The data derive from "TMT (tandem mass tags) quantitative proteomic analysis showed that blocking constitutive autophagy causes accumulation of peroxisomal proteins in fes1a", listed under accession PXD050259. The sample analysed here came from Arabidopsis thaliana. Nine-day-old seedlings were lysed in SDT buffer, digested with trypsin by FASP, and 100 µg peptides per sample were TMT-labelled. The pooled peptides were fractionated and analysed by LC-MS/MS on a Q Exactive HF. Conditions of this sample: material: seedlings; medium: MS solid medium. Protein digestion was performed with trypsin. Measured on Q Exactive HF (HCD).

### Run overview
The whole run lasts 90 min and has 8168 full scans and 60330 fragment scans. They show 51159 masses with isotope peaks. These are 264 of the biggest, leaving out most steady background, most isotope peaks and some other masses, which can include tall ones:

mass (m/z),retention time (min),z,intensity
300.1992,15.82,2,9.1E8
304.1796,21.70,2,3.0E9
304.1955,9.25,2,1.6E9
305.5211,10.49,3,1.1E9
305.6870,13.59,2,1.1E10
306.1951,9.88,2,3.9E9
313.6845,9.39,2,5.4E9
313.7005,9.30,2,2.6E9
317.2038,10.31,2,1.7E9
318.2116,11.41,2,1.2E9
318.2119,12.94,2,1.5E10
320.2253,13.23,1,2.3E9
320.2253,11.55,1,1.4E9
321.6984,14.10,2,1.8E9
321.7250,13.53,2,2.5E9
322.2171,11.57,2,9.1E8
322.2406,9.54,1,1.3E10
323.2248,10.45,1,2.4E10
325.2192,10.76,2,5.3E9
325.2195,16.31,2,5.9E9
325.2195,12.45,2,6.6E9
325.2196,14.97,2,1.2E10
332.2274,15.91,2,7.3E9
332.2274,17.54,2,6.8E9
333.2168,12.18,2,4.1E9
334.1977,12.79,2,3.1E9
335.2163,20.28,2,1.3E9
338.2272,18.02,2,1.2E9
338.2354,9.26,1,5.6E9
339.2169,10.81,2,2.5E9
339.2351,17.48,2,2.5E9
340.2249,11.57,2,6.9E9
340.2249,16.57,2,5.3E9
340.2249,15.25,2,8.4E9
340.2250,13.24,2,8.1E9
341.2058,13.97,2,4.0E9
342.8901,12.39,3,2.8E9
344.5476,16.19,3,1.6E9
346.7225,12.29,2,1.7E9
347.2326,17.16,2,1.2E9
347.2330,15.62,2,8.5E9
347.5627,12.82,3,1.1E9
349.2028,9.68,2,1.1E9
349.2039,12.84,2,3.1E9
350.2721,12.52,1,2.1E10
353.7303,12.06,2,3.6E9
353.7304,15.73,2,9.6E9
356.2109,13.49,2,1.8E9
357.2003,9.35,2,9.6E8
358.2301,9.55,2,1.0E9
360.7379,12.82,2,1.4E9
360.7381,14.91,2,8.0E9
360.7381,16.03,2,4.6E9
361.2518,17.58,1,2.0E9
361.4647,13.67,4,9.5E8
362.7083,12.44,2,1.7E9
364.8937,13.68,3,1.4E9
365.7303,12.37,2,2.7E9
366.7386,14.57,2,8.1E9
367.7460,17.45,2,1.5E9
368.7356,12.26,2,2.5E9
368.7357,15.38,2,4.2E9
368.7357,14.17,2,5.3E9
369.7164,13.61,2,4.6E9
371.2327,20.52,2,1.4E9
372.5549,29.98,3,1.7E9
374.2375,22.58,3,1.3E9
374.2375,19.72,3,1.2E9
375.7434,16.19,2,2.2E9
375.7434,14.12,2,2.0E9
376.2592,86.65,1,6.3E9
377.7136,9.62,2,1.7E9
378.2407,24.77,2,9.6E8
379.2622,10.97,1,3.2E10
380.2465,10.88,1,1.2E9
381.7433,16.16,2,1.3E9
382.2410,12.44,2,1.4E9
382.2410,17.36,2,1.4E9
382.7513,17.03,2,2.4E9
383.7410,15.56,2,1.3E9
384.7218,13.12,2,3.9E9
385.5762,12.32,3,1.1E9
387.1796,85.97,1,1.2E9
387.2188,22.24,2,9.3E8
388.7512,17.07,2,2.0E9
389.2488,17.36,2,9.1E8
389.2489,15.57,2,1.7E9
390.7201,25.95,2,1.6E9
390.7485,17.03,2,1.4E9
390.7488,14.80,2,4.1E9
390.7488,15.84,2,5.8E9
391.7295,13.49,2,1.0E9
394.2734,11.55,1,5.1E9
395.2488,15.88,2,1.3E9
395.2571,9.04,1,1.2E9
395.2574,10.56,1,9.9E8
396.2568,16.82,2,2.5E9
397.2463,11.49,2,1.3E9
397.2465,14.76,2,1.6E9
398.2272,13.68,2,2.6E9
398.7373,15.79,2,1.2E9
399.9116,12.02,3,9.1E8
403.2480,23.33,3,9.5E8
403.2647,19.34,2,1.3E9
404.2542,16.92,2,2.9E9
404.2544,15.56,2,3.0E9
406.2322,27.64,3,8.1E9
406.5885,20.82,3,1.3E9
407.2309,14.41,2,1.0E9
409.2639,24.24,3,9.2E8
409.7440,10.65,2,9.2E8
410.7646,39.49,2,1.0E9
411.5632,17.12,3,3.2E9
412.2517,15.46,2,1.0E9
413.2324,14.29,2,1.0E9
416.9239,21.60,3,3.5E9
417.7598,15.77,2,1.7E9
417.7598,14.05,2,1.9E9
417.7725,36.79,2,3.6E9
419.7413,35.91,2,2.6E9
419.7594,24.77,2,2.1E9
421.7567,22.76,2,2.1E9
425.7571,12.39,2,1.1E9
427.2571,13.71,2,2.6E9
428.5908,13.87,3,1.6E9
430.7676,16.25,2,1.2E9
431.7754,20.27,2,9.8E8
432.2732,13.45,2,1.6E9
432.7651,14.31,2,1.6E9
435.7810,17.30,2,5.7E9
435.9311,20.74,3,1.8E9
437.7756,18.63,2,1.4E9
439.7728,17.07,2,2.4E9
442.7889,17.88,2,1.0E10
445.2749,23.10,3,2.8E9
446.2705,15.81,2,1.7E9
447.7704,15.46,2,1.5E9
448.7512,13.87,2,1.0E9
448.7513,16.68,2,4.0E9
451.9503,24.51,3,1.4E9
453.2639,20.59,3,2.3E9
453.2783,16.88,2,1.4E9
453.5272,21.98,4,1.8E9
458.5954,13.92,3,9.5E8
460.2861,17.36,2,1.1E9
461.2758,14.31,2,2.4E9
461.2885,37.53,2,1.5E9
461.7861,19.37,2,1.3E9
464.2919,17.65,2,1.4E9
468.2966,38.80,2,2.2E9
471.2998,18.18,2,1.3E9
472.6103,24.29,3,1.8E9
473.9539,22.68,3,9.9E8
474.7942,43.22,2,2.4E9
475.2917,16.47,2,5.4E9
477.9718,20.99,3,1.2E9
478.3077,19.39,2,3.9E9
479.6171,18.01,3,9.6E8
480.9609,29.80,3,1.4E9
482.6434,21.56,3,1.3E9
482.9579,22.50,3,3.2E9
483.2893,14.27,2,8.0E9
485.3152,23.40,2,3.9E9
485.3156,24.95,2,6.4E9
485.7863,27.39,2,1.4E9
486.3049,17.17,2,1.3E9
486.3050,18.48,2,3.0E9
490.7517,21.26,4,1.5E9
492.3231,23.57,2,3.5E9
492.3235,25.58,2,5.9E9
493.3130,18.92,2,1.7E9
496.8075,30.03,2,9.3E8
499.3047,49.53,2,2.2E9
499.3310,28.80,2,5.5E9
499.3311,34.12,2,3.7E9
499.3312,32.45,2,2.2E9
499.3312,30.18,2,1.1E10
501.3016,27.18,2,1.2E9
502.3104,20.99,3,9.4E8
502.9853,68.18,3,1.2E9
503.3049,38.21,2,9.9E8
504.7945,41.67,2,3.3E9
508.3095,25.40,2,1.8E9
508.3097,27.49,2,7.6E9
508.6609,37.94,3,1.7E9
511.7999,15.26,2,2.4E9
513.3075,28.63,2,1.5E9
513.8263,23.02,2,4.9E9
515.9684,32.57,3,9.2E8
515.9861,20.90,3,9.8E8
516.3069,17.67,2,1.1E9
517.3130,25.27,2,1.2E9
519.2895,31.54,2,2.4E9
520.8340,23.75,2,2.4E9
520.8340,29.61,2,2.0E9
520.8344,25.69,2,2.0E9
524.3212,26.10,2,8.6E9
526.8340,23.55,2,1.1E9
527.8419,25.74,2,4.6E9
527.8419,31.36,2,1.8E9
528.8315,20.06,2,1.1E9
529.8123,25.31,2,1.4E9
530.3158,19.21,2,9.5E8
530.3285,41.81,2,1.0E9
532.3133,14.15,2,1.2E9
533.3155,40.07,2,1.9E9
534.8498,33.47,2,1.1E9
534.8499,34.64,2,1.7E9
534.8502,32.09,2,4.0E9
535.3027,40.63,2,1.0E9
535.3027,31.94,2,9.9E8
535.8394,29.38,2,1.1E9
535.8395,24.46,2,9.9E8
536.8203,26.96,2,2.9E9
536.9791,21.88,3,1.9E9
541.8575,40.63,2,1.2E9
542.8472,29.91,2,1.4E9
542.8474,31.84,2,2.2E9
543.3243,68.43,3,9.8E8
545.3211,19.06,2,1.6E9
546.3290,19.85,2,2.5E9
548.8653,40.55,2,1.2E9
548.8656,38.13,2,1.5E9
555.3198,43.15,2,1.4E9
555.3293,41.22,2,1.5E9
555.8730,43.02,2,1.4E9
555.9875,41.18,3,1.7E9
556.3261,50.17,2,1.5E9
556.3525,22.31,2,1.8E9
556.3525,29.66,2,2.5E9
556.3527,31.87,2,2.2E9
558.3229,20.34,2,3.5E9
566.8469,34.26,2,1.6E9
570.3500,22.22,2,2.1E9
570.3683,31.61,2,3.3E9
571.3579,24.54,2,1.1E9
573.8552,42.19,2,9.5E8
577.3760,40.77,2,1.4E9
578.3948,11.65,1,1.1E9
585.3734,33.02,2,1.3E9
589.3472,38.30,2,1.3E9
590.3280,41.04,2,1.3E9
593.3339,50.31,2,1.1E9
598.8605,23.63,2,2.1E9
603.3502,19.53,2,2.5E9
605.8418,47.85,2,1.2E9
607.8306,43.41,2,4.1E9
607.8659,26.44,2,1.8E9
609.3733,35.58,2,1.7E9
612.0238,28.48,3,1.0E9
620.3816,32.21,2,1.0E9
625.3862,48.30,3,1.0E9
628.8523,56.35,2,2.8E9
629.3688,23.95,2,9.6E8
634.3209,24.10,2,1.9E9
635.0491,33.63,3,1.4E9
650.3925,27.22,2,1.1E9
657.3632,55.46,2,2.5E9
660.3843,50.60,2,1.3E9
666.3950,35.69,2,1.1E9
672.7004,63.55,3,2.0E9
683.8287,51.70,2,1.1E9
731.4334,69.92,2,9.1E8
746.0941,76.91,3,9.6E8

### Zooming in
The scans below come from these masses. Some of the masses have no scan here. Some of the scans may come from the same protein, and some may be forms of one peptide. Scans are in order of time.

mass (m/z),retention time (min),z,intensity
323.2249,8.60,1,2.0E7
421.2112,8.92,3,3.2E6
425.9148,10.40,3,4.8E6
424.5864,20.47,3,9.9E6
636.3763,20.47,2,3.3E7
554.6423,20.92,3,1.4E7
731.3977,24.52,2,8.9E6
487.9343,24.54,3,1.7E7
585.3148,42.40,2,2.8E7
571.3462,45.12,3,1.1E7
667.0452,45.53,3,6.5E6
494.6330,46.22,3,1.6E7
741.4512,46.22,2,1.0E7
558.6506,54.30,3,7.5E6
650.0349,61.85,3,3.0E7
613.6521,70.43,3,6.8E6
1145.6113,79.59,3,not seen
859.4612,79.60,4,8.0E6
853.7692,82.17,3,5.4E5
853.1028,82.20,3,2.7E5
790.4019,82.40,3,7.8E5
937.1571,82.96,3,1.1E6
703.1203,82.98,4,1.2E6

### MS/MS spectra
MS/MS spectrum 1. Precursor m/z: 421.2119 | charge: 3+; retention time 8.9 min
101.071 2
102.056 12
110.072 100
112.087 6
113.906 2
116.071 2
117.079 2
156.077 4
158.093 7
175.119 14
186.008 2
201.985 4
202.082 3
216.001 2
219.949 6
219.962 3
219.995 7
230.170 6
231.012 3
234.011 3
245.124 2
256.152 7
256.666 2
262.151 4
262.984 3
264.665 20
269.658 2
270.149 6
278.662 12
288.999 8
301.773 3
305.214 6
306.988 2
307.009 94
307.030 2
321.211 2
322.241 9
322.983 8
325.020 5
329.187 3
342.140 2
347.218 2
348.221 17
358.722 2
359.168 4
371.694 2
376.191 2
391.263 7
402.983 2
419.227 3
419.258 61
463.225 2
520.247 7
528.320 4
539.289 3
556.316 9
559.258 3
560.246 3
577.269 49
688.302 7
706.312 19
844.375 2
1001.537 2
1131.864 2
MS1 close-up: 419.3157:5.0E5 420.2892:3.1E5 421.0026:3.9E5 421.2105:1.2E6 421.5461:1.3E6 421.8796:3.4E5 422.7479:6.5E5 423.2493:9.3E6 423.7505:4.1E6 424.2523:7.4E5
Suggested sequence: [+304.2071]-NHEGGSNSR
Probability: 0.99
From: Apyrase 1 (APY1, Q9SQG2)
Ion assignments:
  175.119 y1+
  262.151 y2+
  376.191 y3+
  463.225 y4+
  520.247 y5+
  577.269 y6+
  706.312 y7+
  419.258 b1+
  556.316 b2+
  278.662 b2++
  371.694 b4++
  158.093 y1-NH3+
  245.124 y2-NH3+
  359.168 y3-NH3+
  559.258 y6-H2O+
  560.246 y6-NH3+
  688.302 y7-H2O+
  539.289 b2-NH3+
  269.658 b2-H2O++
  270.149 b2-NH3++
  391.263 a1+
  528.320 a2+
  202.082 internal SN
  102.056 Imm-E
  110.072 Imm-H
  112.087 Imm-R-NH3
  305.214 intact tag

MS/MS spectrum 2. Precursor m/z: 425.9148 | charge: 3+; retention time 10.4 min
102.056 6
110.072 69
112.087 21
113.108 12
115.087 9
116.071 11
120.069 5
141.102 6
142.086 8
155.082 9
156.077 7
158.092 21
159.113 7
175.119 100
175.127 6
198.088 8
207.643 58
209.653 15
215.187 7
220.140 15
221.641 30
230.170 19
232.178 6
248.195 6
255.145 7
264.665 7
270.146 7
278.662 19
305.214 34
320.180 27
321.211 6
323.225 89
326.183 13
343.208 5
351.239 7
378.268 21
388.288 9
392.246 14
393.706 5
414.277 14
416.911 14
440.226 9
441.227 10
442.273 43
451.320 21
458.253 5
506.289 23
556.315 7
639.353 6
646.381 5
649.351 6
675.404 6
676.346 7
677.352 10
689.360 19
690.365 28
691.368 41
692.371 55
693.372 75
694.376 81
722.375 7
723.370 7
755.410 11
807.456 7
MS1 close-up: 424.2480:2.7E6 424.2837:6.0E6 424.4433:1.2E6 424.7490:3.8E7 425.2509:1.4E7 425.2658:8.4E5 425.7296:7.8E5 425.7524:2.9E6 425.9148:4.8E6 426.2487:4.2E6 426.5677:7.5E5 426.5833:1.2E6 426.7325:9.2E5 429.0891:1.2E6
Suggested sequence: unknown

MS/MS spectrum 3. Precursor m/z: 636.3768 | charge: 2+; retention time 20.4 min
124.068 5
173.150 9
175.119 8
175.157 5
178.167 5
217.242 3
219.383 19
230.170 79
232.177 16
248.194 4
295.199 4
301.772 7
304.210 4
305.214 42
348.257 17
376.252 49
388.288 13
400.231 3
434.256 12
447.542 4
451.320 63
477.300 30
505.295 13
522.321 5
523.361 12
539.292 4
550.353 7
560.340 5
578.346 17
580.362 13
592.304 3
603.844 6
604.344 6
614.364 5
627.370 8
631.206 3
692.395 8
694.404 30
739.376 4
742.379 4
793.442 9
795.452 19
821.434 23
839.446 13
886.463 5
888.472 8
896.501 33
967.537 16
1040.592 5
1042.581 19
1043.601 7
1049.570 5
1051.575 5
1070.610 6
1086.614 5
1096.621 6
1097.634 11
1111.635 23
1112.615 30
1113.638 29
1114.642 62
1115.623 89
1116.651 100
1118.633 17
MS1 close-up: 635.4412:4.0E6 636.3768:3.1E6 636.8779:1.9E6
Suggested sequence: [+304.2071]-ATTGGEK[+304.2071]
Probability: 0.98
From: BAG family molecular chaperone regulator 7 (BAG7, Q9LVA0)
Ion assignments:
  451.320 y1+
  580.362 y2+
  694.404 y4+
  795.452 y5+
  896.501 y6+
  376.252 b1+
  477.300 b2+
  578.346 b3+
  692.395 b5+
  821.434 b6+
  560.340 b3-H2O+
  348.257 a1+
  550.353 a3+
  793.442 a6+
  627.370 p-H2O++
  305.214 intact tag

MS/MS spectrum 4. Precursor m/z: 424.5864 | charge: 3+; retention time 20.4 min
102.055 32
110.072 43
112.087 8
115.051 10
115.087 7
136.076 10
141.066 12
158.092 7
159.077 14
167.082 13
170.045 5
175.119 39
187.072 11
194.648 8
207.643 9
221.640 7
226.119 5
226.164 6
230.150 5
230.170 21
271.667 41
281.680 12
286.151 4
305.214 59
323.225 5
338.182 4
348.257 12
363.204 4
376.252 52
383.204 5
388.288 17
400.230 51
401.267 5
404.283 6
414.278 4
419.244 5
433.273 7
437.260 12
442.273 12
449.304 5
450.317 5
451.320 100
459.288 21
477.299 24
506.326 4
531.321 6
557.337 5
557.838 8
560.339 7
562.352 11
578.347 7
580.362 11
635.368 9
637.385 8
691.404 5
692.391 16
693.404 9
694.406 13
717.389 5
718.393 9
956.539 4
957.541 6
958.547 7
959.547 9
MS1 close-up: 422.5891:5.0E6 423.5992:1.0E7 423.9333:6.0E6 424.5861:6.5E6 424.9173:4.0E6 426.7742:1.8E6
Same neutral mass as scan 3, in a different charge state and at about the same time. The peaks in common include that scan's b1+, b2+, b3+, b5+, y1+, y2+ and y4+.
Suggested sequence: [+304.2071]-ATTGGEK[+304.2071]
Probability: 0.99
From: BAG family molecular chaperone regulator 7 (BAG7, Q9LVA0)
Ion assignments:
  451.320 y1+
  226.164 y1++
  580.362 y2+
  637.385 y3+
  694.406 y4+
  376.252 b1+
  477.299 b2+
  578.347 b3+
  635.368 b4+
  692.391 b5+
  562.352 y2-H2O+
  281.680 y2-H2O++
  459.288 b2-H2O+
  560.339 b3-H2O+
  348.257 a1+
  449.304 a2+
  102.055 Imm-E
  305.214 intact tag

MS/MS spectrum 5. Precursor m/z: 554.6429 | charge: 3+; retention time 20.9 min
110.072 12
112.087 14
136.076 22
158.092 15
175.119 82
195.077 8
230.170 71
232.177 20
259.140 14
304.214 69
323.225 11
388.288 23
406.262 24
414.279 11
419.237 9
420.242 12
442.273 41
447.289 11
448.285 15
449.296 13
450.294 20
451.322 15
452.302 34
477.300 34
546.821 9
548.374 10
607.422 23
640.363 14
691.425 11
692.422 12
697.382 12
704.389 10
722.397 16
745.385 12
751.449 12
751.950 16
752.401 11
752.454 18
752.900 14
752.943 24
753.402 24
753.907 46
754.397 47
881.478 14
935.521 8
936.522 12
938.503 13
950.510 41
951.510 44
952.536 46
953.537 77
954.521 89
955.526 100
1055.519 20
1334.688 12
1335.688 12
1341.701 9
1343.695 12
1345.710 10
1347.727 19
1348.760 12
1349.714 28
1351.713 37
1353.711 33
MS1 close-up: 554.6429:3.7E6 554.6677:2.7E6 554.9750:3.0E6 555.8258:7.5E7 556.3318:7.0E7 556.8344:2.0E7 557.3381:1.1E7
Suggested sequence: [+304.2071]-TAYGNEDK[+304.2071]R
Probability: 0.99
From: RGG repeats nuclear RNA binding protein B (RGGB, O23593)
Ion assignments:
  175.119 y1+
  607.422 y2+
  304.214 y2++
  406.262 b1+
  477.300 b2+
  640.363 b3+
  697.382 b4+
  158.092 y1-NH3+
  112.087 Imm-R-NH3
  136.076 Imm-Y

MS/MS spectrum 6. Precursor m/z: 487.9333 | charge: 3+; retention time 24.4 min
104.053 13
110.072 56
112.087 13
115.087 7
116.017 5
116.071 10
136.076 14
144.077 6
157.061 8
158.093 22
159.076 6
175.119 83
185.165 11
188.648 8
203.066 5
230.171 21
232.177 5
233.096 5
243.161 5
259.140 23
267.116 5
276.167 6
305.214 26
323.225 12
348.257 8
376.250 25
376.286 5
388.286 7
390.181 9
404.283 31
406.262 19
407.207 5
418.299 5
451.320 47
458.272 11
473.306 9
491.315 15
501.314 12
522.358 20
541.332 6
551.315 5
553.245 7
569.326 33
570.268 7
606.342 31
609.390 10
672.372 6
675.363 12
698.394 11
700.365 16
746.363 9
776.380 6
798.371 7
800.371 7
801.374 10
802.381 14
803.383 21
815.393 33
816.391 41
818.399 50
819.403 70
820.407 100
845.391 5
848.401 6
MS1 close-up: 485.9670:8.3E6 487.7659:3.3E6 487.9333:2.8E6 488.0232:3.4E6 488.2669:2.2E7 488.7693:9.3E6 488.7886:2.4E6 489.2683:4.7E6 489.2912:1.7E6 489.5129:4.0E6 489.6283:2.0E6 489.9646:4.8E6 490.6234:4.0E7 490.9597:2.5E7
Suggested sequence: [+304.2071]-VSDC[+57.0215]SSAK[+304.2071]
Probability: 0.98
From: Peptidyl-prolyl cis-trans isomerase Pin1 (PIN1, Q9SL42)
Ion assignments:
  451.320 y1+
  522.358 y2+
  609.390 y3+
  404.283 b1+
  491.315 b2+
  606.342 b3+
  473.306 b2-H2O+
  376.286 a1+
  305.214 intact tag

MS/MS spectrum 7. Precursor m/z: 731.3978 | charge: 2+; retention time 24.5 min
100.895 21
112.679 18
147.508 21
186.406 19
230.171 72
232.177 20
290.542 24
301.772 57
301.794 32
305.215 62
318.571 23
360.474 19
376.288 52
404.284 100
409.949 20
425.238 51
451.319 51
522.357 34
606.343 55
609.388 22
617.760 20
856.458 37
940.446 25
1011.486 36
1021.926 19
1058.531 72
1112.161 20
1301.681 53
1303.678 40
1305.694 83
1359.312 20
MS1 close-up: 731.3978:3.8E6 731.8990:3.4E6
The same neutral mass as scan 6, in a different charge state and at about the same time. The peaks in common include that scan's b1+, b3+, y1+, y2+ and y3+.
Suggested sequence: [+304.2071]-VSDC[+57.0215]SSAK[+304.2071]
Probability: 0.99
From: Peptidyl-prolyl cis-trans isomerase Pin1 (PIN1, Q9SL42)
Ion assignments:
  451.319 y1+
  522.357 y2+
  609.388 y3+
  856.458 y5+
  1058.531 y7+
  404.284 b1+
  606.343 b3+
  940.446 b6+
  1011.486 b7+
  376.288 a1+
  305.215 intact tag

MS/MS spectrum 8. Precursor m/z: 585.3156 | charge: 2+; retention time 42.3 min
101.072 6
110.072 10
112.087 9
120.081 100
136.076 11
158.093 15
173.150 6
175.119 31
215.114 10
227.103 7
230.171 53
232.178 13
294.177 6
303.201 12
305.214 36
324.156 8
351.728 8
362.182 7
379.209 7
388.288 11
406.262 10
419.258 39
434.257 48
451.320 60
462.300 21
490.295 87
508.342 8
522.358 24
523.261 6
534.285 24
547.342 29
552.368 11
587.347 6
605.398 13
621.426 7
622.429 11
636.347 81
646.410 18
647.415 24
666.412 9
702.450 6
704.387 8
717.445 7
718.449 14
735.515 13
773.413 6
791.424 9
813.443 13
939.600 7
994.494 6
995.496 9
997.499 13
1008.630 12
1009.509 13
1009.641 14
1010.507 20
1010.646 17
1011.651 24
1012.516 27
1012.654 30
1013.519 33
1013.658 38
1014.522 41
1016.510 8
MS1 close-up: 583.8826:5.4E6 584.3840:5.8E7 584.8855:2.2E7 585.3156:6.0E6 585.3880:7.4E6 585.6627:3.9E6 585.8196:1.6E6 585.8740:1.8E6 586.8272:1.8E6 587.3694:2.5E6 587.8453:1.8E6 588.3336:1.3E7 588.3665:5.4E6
Suggested sequence: [+304.2071]-GGDLGSFGR
Probability: 0.99
From: Peptidyl-prolyl cis-trans isomerase Pin1 (PIN1, Q9SL42)
Ion assignments:
  175.119 y1+
  379.209 y3+
  523.261 y5+
  636.347 y6+
  419.258 b2+
  534.285 b3+
  704.387 b5+
  791.424 b6+
  158.093 y1-NH3+
  215.114 y2-NH3+
  362.182 y3-NH3+
  773.413 b6-H2O+
  112.087 Imm-R-NH3
  120.081 Imm-F
  305.214 intact tag

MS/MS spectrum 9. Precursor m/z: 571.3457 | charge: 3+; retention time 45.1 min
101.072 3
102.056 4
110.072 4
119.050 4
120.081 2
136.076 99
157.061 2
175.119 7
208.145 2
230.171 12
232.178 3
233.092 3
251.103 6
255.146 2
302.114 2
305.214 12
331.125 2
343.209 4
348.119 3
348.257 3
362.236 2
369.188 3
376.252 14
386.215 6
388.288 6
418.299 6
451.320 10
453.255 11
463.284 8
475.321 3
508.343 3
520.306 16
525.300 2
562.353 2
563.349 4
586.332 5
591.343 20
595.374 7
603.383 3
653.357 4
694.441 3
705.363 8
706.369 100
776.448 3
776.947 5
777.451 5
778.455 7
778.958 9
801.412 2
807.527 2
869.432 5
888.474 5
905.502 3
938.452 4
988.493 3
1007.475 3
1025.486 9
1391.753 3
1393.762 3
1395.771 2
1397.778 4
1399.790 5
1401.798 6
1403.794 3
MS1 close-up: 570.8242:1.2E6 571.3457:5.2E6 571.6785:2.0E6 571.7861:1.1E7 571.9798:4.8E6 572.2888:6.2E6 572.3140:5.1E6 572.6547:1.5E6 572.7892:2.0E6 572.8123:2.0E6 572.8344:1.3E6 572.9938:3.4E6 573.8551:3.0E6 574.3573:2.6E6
Suggested sequence: [+304.2071]-SIREDIVSGK[+304.2071]
Probability: 0.90
From: Peptidyl-prolyl cis-trans isomerase Pin1 (PIN1, Q9SL42)
Ion assignments:
  451.320 y1+
  508.343 y2+
  595.374 y3+
  694.441 y4+
  807.527 y5+
  905.502 b5+
  453.255 b5++
  888.474 b5-NH3+
  102.056 Imm-E
  305.214 intact tag

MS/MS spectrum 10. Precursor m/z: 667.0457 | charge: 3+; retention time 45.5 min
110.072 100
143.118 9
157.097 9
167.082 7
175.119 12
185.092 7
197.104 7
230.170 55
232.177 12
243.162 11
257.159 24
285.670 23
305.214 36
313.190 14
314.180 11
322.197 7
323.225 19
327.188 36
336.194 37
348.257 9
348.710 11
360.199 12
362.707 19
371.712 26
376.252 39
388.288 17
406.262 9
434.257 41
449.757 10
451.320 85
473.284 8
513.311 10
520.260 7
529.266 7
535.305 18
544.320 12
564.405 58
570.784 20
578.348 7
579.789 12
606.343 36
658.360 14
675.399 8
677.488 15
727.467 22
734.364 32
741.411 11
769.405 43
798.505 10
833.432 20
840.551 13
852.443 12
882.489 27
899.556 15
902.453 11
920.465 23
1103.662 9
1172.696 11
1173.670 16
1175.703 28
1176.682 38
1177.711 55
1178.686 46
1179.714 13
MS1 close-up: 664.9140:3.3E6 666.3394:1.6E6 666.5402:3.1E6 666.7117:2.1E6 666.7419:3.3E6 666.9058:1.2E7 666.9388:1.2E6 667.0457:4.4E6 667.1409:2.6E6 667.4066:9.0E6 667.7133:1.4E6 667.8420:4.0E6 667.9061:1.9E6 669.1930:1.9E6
Suggested sequence: [+304.2071]-ENGEVSHTYIIK[+304.2071] at M+1
Probability: 0.99
From: BAG family molecular chaperone regulator 7 (BAG7, Q9LVA0)
Ion assignments:
  451.320 y1+
  564.405 y2+
  677.488 y3+
  840.551 y4+
  434.257 b1+
  734.364 b4+
  833.432 b5+
  920.465 b6+
  529.266 b7++
  579.789 b8++
  902.453 b6-H2O+
  520.260 b7-H2O++
  570.784 b8-H2O++
  406.262 a1+
  110.072 Imm-H
  305.214 intact tag

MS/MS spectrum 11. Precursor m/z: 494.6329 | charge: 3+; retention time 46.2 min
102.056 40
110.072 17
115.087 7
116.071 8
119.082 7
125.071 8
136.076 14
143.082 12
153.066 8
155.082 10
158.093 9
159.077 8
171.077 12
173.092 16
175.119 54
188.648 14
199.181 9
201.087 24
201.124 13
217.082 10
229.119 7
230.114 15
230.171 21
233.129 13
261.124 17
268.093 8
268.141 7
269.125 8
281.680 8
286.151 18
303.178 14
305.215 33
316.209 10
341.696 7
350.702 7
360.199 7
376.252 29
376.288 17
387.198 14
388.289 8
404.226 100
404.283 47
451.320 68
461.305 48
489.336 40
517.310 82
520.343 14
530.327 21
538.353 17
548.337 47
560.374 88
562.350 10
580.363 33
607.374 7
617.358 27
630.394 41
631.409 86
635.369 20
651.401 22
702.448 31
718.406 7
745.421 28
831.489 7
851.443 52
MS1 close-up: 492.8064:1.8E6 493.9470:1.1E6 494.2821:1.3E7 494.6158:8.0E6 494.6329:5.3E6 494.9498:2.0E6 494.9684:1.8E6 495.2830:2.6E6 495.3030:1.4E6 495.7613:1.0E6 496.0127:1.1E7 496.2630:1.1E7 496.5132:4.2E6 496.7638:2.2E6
Suggested sequence: [+304.2071]-AIAAAEAEK[+304.2071]
Probability: 0.99
From: BAG family molecular chaperone regulator 7 (BAG7, Q9LVA0) (or a close relative)
Ion assignments:
  451.320 y1+
  580.363 y2+
  651.401 y3+
  376.252 b1+
  489.336 b2+
  560.374 b3+
  631.409 b4+
  702.448 b5+
  831.489 b6+
  562.350 y2-H2O+
  281.680 y2-H2O++
  102.056 Imm-E
  305.215 intact tag
Probably co-isolated: [+304.2071]-VGSSTDLITQR (3+, m/z 494.28): y1+ 175.119, y2+ 303.178, y3+ 404.226, b2+ 461.305, y4+ 517.310, b3+ 548.337, y5+ 630.394, b4+ 635.369, y6+ 745.421, b6+ 851.443

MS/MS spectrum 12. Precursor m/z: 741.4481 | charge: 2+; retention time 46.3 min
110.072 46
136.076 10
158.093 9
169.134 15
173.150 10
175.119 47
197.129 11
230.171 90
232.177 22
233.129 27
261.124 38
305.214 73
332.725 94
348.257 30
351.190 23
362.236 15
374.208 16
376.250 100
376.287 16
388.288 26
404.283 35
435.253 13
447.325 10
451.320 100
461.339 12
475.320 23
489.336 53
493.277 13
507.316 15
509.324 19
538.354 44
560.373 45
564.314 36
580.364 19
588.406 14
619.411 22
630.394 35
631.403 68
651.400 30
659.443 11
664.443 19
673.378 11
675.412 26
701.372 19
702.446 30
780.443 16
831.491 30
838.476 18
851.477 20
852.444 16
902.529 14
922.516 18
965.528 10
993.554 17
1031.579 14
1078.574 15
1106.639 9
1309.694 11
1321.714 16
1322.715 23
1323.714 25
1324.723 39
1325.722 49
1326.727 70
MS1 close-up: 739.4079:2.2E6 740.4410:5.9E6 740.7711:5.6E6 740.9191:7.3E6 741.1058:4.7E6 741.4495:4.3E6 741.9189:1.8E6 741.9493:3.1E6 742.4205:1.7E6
Same neutral mass as scan 11, at another charge and at about the same time. Shared peaks include that scan's b1+, b2+, b3+, b5+, b6+, y1+, y2+ and y3+.
Suggested sequence: [+304.2071]-AIAAAEAEK[+304.2071]
Probability: 0.99
From: BAG family molecular chaperone regulator 7 (BAG7, Q9LVA0) (or a close relative)
Ion assignments:
  451.320 y1+
  580.364 y2+
  651.400 y3+
  780.443 y4+
  851.477 y5+
  922.516 y6+
  993.554 y7+
  1106.639 y8+
  376.250 b1+
  489.336 b2+
  560.373 b3+
  702.446 b5+
  831.491 b6+
  902.529 b7+
  1031.579 b8+
  348.257 a1+
  461.339 a2+
  305.214 intact tag

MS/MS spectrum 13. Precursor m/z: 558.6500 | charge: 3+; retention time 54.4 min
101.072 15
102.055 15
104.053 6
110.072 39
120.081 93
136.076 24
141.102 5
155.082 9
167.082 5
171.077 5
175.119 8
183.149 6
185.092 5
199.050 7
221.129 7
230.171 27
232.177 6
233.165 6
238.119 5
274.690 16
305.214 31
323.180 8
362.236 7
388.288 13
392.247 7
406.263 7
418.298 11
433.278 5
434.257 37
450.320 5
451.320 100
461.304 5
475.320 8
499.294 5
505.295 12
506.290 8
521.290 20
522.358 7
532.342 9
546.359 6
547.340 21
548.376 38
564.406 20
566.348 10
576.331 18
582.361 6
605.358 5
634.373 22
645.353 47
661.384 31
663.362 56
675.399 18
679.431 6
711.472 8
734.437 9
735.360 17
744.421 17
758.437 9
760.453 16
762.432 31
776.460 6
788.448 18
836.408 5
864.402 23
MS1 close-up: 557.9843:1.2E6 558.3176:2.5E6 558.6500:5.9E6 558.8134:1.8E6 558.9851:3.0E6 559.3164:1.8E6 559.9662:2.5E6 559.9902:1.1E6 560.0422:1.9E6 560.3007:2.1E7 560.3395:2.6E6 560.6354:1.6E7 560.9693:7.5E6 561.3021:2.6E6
Suggested sequence: [+304.2071]-SNNDEVFIK[+304.2071]
Probability: 0.99
From: RGG repeats nuclear RNA binding protein B (RGGB, O23593)
Ion assignments:
  451.320 y1+
  564.406 y2+
  711.472 y3+
  392.247 b1+
  506.290 b2+
  735.360 b4+
  864.402 b5+
  836.408 a5+
  102.055 Imm-E
  120.081 Imm-F
  305.214 intact tag

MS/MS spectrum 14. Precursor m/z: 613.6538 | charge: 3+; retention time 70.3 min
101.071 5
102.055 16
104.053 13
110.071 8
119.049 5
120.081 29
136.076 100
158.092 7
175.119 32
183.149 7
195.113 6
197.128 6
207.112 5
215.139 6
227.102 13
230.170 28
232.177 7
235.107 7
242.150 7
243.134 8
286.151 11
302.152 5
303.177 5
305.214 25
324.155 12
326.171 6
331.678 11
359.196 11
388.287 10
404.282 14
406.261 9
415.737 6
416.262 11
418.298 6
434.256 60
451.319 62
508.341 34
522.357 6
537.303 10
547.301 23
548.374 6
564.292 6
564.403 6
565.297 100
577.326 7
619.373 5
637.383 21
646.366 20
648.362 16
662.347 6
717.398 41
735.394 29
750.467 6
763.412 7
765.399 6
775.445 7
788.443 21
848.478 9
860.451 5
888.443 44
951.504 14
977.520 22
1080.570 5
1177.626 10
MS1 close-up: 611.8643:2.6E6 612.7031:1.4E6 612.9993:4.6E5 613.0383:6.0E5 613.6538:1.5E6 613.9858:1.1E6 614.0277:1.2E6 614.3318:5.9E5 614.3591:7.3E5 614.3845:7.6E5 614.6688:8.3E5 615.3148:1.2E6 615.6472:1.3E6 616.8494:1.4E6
Suggested sequence: [+304.2071]-EMPPEYAAVMIQR
Probability: 0.99
From: BAG family molecular chaperone regulator 7 (BAG7, Q9LVA0)
Ion assignments:
  175.119 y1+
  303.177 y2+
  416.262 y3+
  547.301 y4+
  646.366 y5+
  788.443 y7+
  951.504 y8+
  434.256 b1+
  565.297 b2+
  662.347 b3+
  888.443 b5+
  158.092 y1-NH3+
  286.151 y2-NH3+
  406.261 a1+
  537.303 a2+
  860.451 a5+
  195.113 internal PP
  207.112 internal YA-CO
  227.102 internal PE
  235.107 internal YA
  242.150 internal IQ
  302.152 internal AVM
  324.155 internal PPE
  101.071 Imm-Q
  102.055 Imm-E
  104.053 Imm-M
  136.076 Imm-Y
  305.214 intact tag

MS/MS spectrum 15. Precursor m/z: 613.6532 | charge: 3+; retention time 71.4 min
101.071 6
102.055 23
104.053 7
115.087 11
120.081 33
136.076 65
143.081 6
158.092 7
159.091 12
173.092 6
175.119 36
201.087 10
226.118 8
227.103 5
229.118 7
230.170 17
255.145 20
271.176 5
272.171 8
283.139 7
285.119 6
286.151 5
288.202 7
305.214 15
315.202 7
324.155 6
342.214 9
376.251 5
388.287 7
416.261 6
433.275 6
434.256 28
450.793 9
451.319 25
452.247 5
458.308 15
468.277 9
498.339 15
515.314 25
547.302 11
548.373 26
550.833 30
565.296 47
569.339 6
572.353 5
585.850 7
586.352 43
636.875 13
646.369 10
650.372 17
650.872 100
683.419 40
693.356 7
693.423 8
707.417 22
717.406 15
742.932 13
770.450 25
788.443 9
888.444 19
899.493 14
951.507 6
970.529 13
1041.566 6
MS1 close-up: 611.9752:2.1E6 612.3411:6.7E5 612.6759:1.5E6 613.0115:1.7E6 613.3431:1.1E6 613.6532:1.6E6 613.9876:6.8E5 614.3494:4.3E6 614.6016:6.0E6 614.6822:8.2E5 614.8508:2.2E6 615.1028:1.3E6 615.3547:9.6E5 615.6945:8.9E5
The same precursor as scan 14. Recurring here: scan 14's b2+, b5+, y1+, y3+, y4+, y5+, y7+ and y8+.
Suggested sequence: [+304.2071]-EMPPEYAAVMIQR
Probability: 0.99
From: BAG family molecular chaperone regulator 7 (BAG7, Q9LVA0)
Ion assignments:
  175.119 y1+
  416.261 y3+
  547.302 y4+
  646.369 y5+
  717.406 y6+
  788.443 y7+
  951.507 y8+
  434.256 b1+
  565.296 b2+
  888.444 b5+
  158.092 y1-NH3+
  286.151 y2-NH3+
  324.155 internal PPE
  101.071 Imm-Q
  102.055 Imm-E
  104.053 Imm-M
  136.076 Imm-Y
  305.214 intact tag
Probably co-isolated: [+304.2071]-YK[+304.2071]EAAELAAESPQGILR (4+, m/z 614.35): y2+ 288.202, y4+ 458.308, y6+ 683.419, y7+ 770.450, y8+ 899.493, y9+ 970.529, y10+ 1041.566

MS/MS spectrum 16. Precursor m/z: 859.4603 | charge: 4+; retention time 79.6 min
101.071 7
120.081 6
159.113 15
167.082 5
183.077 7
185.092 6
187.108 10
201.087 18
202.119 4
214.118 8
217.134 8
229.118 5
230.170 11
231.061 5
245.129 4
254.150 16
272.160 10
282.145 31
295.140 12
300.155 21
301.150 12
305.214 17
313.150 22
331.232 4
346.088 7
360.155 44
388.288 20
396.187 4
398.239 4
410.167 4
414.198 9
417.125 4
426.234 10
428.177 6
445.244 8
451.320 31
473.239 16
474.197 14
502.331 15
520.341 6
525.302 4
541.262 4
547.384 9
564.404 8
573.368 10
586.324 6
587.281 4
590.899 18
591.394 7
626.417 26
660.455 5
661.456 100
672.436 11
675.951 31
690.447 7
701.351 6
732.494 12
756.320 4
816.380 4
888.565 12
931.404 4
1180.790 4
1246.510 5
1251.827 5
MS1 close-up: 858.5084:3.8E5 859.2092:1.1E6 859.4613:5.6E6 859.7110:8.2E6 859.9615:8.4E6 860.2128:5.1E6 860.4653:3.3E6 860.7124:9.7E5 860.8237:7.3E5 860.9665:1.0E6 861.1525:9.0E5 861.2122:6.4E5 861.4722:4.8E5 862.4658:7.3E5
Suggested sequence: [+42.0106]-ASVNPFDLLDDDAEDPSQIVASK[+304.2071]PLK[+304.2071]
Probability: 0.90
From: RGG repeats nuclear RNA binding protein B (RGGB, O23593)
Ion assignments:
  451.320 y1+
  564.404 y2+
  661.456 y3+
  331.232 y3++
  547.384 y4++
  1180.790 y5+
  590.899 y5++
  1251.827 y6+
  626.417 y6++
  675.951 y7++
  732.494 y8++
  888.565 y11++
  201.087 b2+
  300.155 b3+
  414.198 b4+
  183.077 b2-H2O+
  282.145 b3-H2O+
  396.187 b4-H2O+
  756.320 b7-NH3+
  272.160 a3+
  159.113 internal SV-CO
  167.082 internal PS-H2O
  185.092 internal PS
  187.108 internal SV
  214.118 internal VN
  217.134 internal PF-CO
  229.118 internal DL
  231.061 internal DD
  245.129 internal PF
  295.140 internal PSQ-H2O
  301.150 internal SVN
  313.150 internal PSQ
  346.088 internal DDD
  360.155 internal PFD
  417.125 internal DDDA
  426.234 internal PSQI
  428.177 internal DPSQ
  473.239 internal PFDL
  474.197 internal NPFD
  502.331 internal SK[+304.2071]-H2O
  520.341 internal SK[+304.2071]
  525.302 internal PSQIV
  586.324 internal PFDLL
  690.447 internal VASK[+304.2071]
  701.351 internal PFDLLD
  101.071 Imm-Q
  120.081 Imm-F
  305.214 intact tag

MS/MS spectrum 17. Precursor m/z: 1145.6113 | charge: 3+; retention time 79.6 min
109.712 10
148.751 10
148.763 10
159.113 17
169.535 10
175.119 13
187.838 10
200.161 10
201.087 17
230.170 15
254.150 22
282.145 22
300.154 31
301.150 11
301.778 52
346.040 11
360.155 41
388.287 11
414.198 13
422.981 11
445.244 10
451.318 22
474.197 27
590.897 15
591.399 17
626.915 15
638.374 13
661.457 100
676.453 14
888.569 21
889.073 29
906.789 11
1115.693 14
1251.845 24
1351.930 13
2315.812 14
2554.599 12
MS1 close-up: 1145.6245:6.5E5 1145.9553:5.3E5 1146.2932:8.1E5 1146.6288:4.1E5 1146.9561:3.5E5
Same neutral mass as scan 16, at another charge and at about the same time. Shared peaks include that scan's b2+, b3+, b4+, y1+, y3+, y5++, y6+ and y11++.
Suggested sequence: [+42.0106]-ASVNPFDLLDDDAEDPSQIVASK[+304.2071]PLK[+304.2071]
Probability: 0.90
From: RGG repeats nuclear RNA binding protein B (RGGB, O23593)
Ion assignments:
  451.318 y1+
  661.457 y3+
  590.897 y5++
  1251.845 y6+
  888.569 y11++
  201.087 b2+
  300.154 b3+
  414.198 b4+
  282.145 b3-H2O+
  301.150 internal SVN
  360.155 internal PFD
  474.197 internal NPFD
  591.399 y5++ M+1
  889.073 y11++ M+1

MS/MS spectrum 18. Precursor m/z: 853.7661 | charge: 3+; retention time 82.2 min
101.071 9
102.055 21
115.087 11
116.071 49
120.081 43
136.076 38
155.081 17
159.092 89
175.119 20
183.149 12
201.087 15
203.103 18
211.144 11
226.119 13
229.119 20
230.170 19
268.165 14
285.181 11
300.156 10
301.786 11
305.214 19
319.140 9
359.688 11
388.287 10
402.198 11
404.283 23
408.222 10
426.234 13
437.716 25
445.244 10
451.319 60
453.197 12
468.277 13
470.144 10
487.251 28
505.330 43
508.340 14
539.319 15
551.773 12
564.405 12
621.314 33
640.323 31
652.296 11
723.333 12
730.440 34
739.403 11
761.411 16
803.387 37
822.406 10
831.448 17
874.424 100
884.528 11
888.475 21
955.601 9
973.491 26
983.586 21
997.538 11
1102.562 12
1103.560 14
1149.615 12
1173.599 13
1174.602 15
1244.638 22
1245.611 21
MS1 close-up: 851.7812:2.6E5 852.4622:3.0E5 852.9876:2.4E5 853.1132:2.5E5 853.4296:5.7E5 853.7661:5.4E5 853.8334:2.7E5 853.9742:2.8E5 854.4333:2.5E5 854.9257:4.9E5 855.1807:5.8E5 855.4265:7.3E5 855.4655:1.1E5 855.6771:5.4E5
Suggested sequence: [+304.2071]-YGDYAVEAAWPLGSAIEAVSSP at M+2
Probability: 0.90
From: Apyrase 1 (APY1, Q9SQG2)
Ion assignments:
  116.071 y1+
  203.103 y2+
  468.277 b1+
  640.323 b3+
  803.387 b4+
  874.424 b5+
  973.491 b6+
  268.165 internal PLG
  300.156 internal AVE
  426.234 internal PLGSA
  539.319 internal PLGSAI
  102.055 Imm-E
  136.076 Imm-Y
  159.092 Imm-W
  305.214 intact tag

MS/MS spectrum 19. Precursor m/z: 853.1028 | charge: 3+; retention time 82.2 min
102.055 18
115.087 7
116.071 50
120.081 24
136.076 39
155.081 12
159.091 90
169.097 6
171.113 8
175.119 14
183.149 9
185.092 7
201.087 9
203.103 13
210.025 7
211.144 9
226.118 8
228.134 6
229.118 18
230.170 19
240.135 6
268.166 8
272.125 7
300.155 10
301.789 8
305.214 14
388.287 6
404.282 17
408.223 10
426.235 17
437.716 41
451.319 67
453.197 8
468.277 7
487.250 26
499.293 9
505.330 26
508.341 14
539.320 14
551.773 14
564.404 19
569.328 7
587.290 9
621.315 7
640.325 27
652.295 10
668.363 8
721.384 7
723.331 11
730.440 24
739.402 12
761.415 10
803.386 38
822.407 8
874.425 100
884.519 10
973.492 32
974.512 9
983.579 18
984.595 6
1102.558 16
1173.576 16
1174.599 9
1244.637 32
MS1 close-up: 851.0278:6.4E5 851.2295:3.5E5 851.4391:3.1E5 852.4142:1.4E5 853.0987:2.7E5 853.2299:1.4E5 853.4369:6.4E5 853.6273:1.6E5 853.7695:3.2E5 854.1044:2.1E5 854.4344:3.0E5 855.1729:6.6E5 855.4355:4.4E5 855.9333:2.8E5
Suggested sequence: [+304.2071]-YGDYAVEAAWPLGSAIEAVSSP
Probability: 0.90
From: Apyrase 1 (APY1, Q9SQG2)
Ion assignments:
  116.071 y1+
  203.103 y2+
  468.277 b1+
  640.325 b3+
  803.386 b4+
  874.425 b5+
  973.492 b6+
  1173.576 b8+
  185.092 y2-H2O+
  272.125 y3-H2O+
  171.113 internal AV
  183.149 internal PL-CO
  201.087 internal EA
  211.144 internal PL
  229.118 internal VE
  268.166 internal PLG
  300.155 internal AVE
  426.235 internal PLGSA
  539.320 internal PLGSAI
  102.055 Imm-E
  136.076 Imm-Y
  159.091 Imm-W
  305.214 intact tag

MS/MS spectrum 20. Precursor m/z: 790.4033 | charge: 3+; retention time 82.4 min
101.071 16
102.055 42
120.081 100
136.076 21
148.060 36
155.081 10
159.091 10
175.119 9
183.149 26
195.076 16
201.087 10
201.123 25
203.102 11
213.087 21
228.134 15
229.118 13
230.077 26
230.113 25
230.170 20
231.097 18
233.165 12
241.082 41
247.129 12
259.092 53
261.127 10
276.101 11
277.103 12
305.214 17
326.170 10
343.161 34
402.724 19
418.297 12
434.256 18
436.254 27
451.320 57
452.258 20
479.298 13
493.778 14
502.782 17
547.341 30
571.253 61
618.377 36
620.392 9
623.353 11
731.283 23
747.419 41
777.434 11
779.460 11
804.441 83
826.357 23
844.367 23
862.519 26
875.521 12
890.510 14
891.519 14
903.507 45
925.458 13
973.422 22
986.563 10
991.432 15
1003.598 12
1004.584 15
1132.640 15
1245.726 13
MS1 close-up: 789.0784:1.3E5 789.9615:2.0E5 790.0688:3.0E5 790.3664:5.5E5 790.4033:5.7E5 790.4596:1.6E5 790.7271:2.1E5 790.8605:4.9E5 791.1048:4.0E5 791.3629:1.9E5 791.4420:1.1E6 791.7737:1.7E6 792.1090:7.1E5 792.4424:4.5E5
Suggested sequence: [+304.2071]-EIAEGVTQIVQM[+15.9949]LETEEE at M+1
Probability: 0.90
From: BAG family molecular chaperone regulator 7 (BAG7, Q9LVA0)
Ion assignments:
  148.060 y1+
  277.103 y2+
  434.256 b1+
  547.341 b2+
  618.377 b3+
  747.419 b4+
  804.441 b5+
  903.507 b6+
  259.092 y2-H2O+
  101.071 Imm-Q
  102.055 Imm-E
  305.214 intact tag

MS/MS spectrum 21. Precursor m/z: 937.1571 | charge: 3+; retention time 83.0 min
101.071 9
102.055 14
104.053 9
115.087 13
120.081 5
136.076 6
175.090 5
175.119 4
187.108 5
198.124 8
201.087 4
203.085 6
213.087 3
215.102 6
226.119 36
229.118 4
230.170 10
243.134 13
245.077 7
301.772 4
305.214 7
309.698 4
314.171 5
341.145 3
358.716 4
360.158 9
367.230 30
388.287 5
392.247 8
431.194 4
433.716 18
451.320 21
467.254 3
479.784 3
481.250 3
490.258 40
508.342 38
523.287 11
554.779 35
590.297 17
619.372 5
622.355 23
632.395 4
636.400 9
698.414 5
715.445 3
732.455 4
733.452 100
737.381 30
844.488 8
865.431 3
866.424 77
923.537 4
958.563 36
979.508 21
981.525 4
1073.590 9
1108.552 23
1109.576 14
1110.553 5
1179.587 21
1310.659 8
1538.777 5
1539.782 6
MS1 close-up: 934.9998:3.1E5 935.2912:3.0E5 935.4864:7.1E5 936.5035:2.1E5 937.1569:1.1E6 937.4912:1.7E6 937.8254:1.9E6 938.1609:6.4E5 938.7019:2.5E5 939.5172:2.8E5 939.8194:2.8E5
Suggested sequence: [+304.2071]-SMVDELEAMLDVVDPQPQGK[+304.2071]
Probability: 0.99
From: BAG family molecular chaperone regulator 7 (BAG7, Q9LVA0)
Ion assignments:
  451.320 y1+
  508.342 y2+
  636.400 y3+
  733.452 y4+
  367.230 y4++
  958.563 y6+
  479.784 y6++
  1073.590 y7+
  392.247 b1+
  523.287 b2+
  622.355 b3+
  737.381 b4+
  866.424 b5+
  979.508 b6+
  1108.552 b7+
  1179.587 b8+
  619.372 y3-NH3+
  715.445 y4-H2O+
  358.716 y4-NH3++
  844.488 y5-NH3+
  175.090 internal AM-CO
  187.108 internal VD-CO
  198.124 internal PQ-CO
  201.087 internal EA
  203.085 internal AM
  213.087 internal DP
  215.102 internal VD
  226.119 internal PQ
  229.118 internal LD
  243.134 internal EL
  245.077 internal DE
  314.171 internal LEA
  341.145 internal DPQ
  360.158 internal MLD
  431.194 internal AMLD
  101.071 Imm-Q
  102.055 Imm-E
  104.053 Imm-M
  305.214 intact tag

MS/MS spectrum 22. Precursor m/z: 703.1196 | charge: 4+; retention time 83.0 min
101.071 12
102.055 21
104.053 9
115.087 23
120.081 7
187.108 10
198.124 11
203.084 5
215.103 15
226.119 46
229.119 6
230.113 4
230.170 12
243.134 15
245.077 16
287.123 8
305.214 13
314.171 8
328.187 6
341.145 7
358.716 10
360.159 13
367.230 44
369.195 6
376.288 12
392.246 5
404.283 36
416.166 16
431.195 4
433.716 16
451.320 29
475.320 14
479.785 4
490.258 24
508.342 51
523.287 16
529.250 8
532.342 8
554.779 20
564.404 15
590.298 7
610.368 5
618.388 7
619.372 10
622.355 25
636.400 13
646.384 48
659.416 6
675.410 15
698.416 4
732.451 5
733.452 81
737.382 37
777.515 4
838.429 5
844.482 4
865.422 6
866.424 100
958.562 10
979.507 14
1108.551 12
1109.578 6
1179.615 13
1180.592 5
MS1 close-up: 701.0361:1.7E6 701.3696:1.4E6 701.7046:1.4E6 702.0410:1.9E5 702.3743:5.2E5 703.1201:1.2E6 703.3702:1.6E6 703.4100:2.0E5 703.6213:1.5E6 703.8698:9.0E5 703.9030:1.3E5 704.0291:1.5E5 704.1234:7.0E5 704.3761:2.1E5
The same neutral mass as scan 21, at another charge and at about the same time. The peaks in common include scan 21's b7+, y1+, y2+, y3+, y4+, y4++, y6+ and y6++.
Suggested sequence: [+304.2071]-SMVDELEAMLDVVDPQPQGK[+304.2071]
Probability: 0.99
From: BAG family molecular chaperone regulator 7 (BAG7, Q9LVA0)
Ion assignments:
  451.320 y1+
  508.342 y2+
  636.400 y3+
  733.452 y4+
  367.230 y4++
  958.562 y6+
  479.785 y6++
  392.246 b1+
  523.287 b2+
  622.355 b3+
  737.382 b4+
  866.424 b5+
  979.507 b6+
  1108.551 b7+
  618.388 y3-H2O+
  619.372 y3-NH3+
  358.716 y4-NH3++
  844.482 y5-NH3+
  838.429 a5+
  187.108 internal VD-CO
  198.124 internal PQ-CO
  203.084 internal AM
  215.103 internal VD
  226.119 internal PQ
  229.119 internal LD
  243.134 internal EL
  245.077 internal DE
  314.171 internal LEA
  328.187 internal LDV
  341.145 internal DPQ
  360.159 internal MLD
  431.195 internal AMLD
  101.071 Imm-Q
  102.055 Imm-E
  104.053 Imm-M
  305.214 intact tag

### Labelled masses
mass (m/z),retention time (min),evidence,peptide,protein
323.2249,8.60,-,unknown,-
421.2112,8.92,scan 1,[+304.2071]-NHEGGSNSR,APY1
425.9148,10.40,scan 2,unknown,-
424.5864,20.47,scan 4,[+304.2071]-ATTGGEK[+304.2071],BAG7
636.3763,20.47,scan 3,[+304.2071]-ATTGGEK[+304.2071],BAG7
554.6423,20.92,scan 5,[+304.2071]-TAYGNEDK[+304.2071]R,RGGB
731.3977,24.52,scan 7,[+304.2071]-VSDC[+57.0215]SSAK[+304.2071],PIN1
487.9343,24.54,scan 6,[+304.2071]-VSDC[+57.0215]SSAK[+304.2071],PIN1
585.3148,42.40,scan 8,[+304.2071]-GGDLGSFGR,PIN1
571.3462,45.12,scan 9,[+304.2071]-SIREDIVSGK[+304.2071],PIN1
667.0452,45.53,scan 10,[+304.2071]-ENGEVSHTYIIK[+304.2071] at M+1,BAG7
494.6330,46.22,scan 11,[+304.2071]-AIAAAEAEK[+304.2071],BAG7 (or a close relative)
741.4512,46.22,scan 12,[+304.2071]-AIAAAEAEK[+304.2071],BAG7 (or a close relative)
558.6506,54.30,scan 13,[+304.2071]-SNNDEVFIK[+304.2071],RGGB
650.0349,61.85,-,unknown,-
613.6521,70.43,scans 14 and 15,[+304.2071]-EMPPEYAAVMIQR,BAG7
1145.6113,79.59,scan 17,[+42.0106]-ASVNPFDLLDDDAEDPSQIVASK[+304.2071]PLK[+304.2071],RGGB
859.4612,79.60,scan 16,[+42.0106]-ASVNPFDLLDDDAEDPSQIVASK[+304.2071]PLK[+304.2071],RGGB
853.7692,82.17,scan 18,[+304.2071]-YGDYAVEAAWPLGSAIEAVSSP at M+2,APY1
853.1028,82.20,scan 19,[+304.2071]-YGDYAVEAAWPLGSAIEAVSSP,APY1
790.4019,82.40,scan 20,[+304.2071]-EIAEGVTQIVQM[+15.9949]LETEEE at M+1,BAG7
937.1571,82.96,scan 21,[+304.2071]-SMVDELEAMLDVVDPQPQGK[+304.2071],BAG7
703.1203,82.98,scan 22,[+304.2071]-SMVDELEAMLDVVDPQPQGK[+304.2071],BAG7

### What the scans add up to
- Scans 1, 18 and 19: 2 peptides of Apyrase 1 (APY1, Q9SQG2). These scans cover residues 57-65 and 450-471 of its 471 residues.
- Scans 3, 4, 10, 11, 12, 14, 15, 20, 21 and 22: 6 peptides of BAG family molecular chaperone regulator 7 (BAG7, Q9LVA0). These scans cover residues 187-195, 216-234, 300-312, 391-410 and 429-446 of its 446 residues. 1 of the peptides could also come from a close relative.
- Scans 5, 13, 16 and 17: 3 peptides of RGG repeats nuclear RNA binding protein B (RGGB, O23593). These scans cover residues 2-27, 146-154 and 258-266 of its 360 residues.
- Scans 6, 7, 8 and 9: 3 peptides of Peptidyl-prolyl cis-trans isomerase Pin1 (PIN1, Q9SL42). These scans cover residues 47-56, 66-73 and 75-83 of its 119 residues.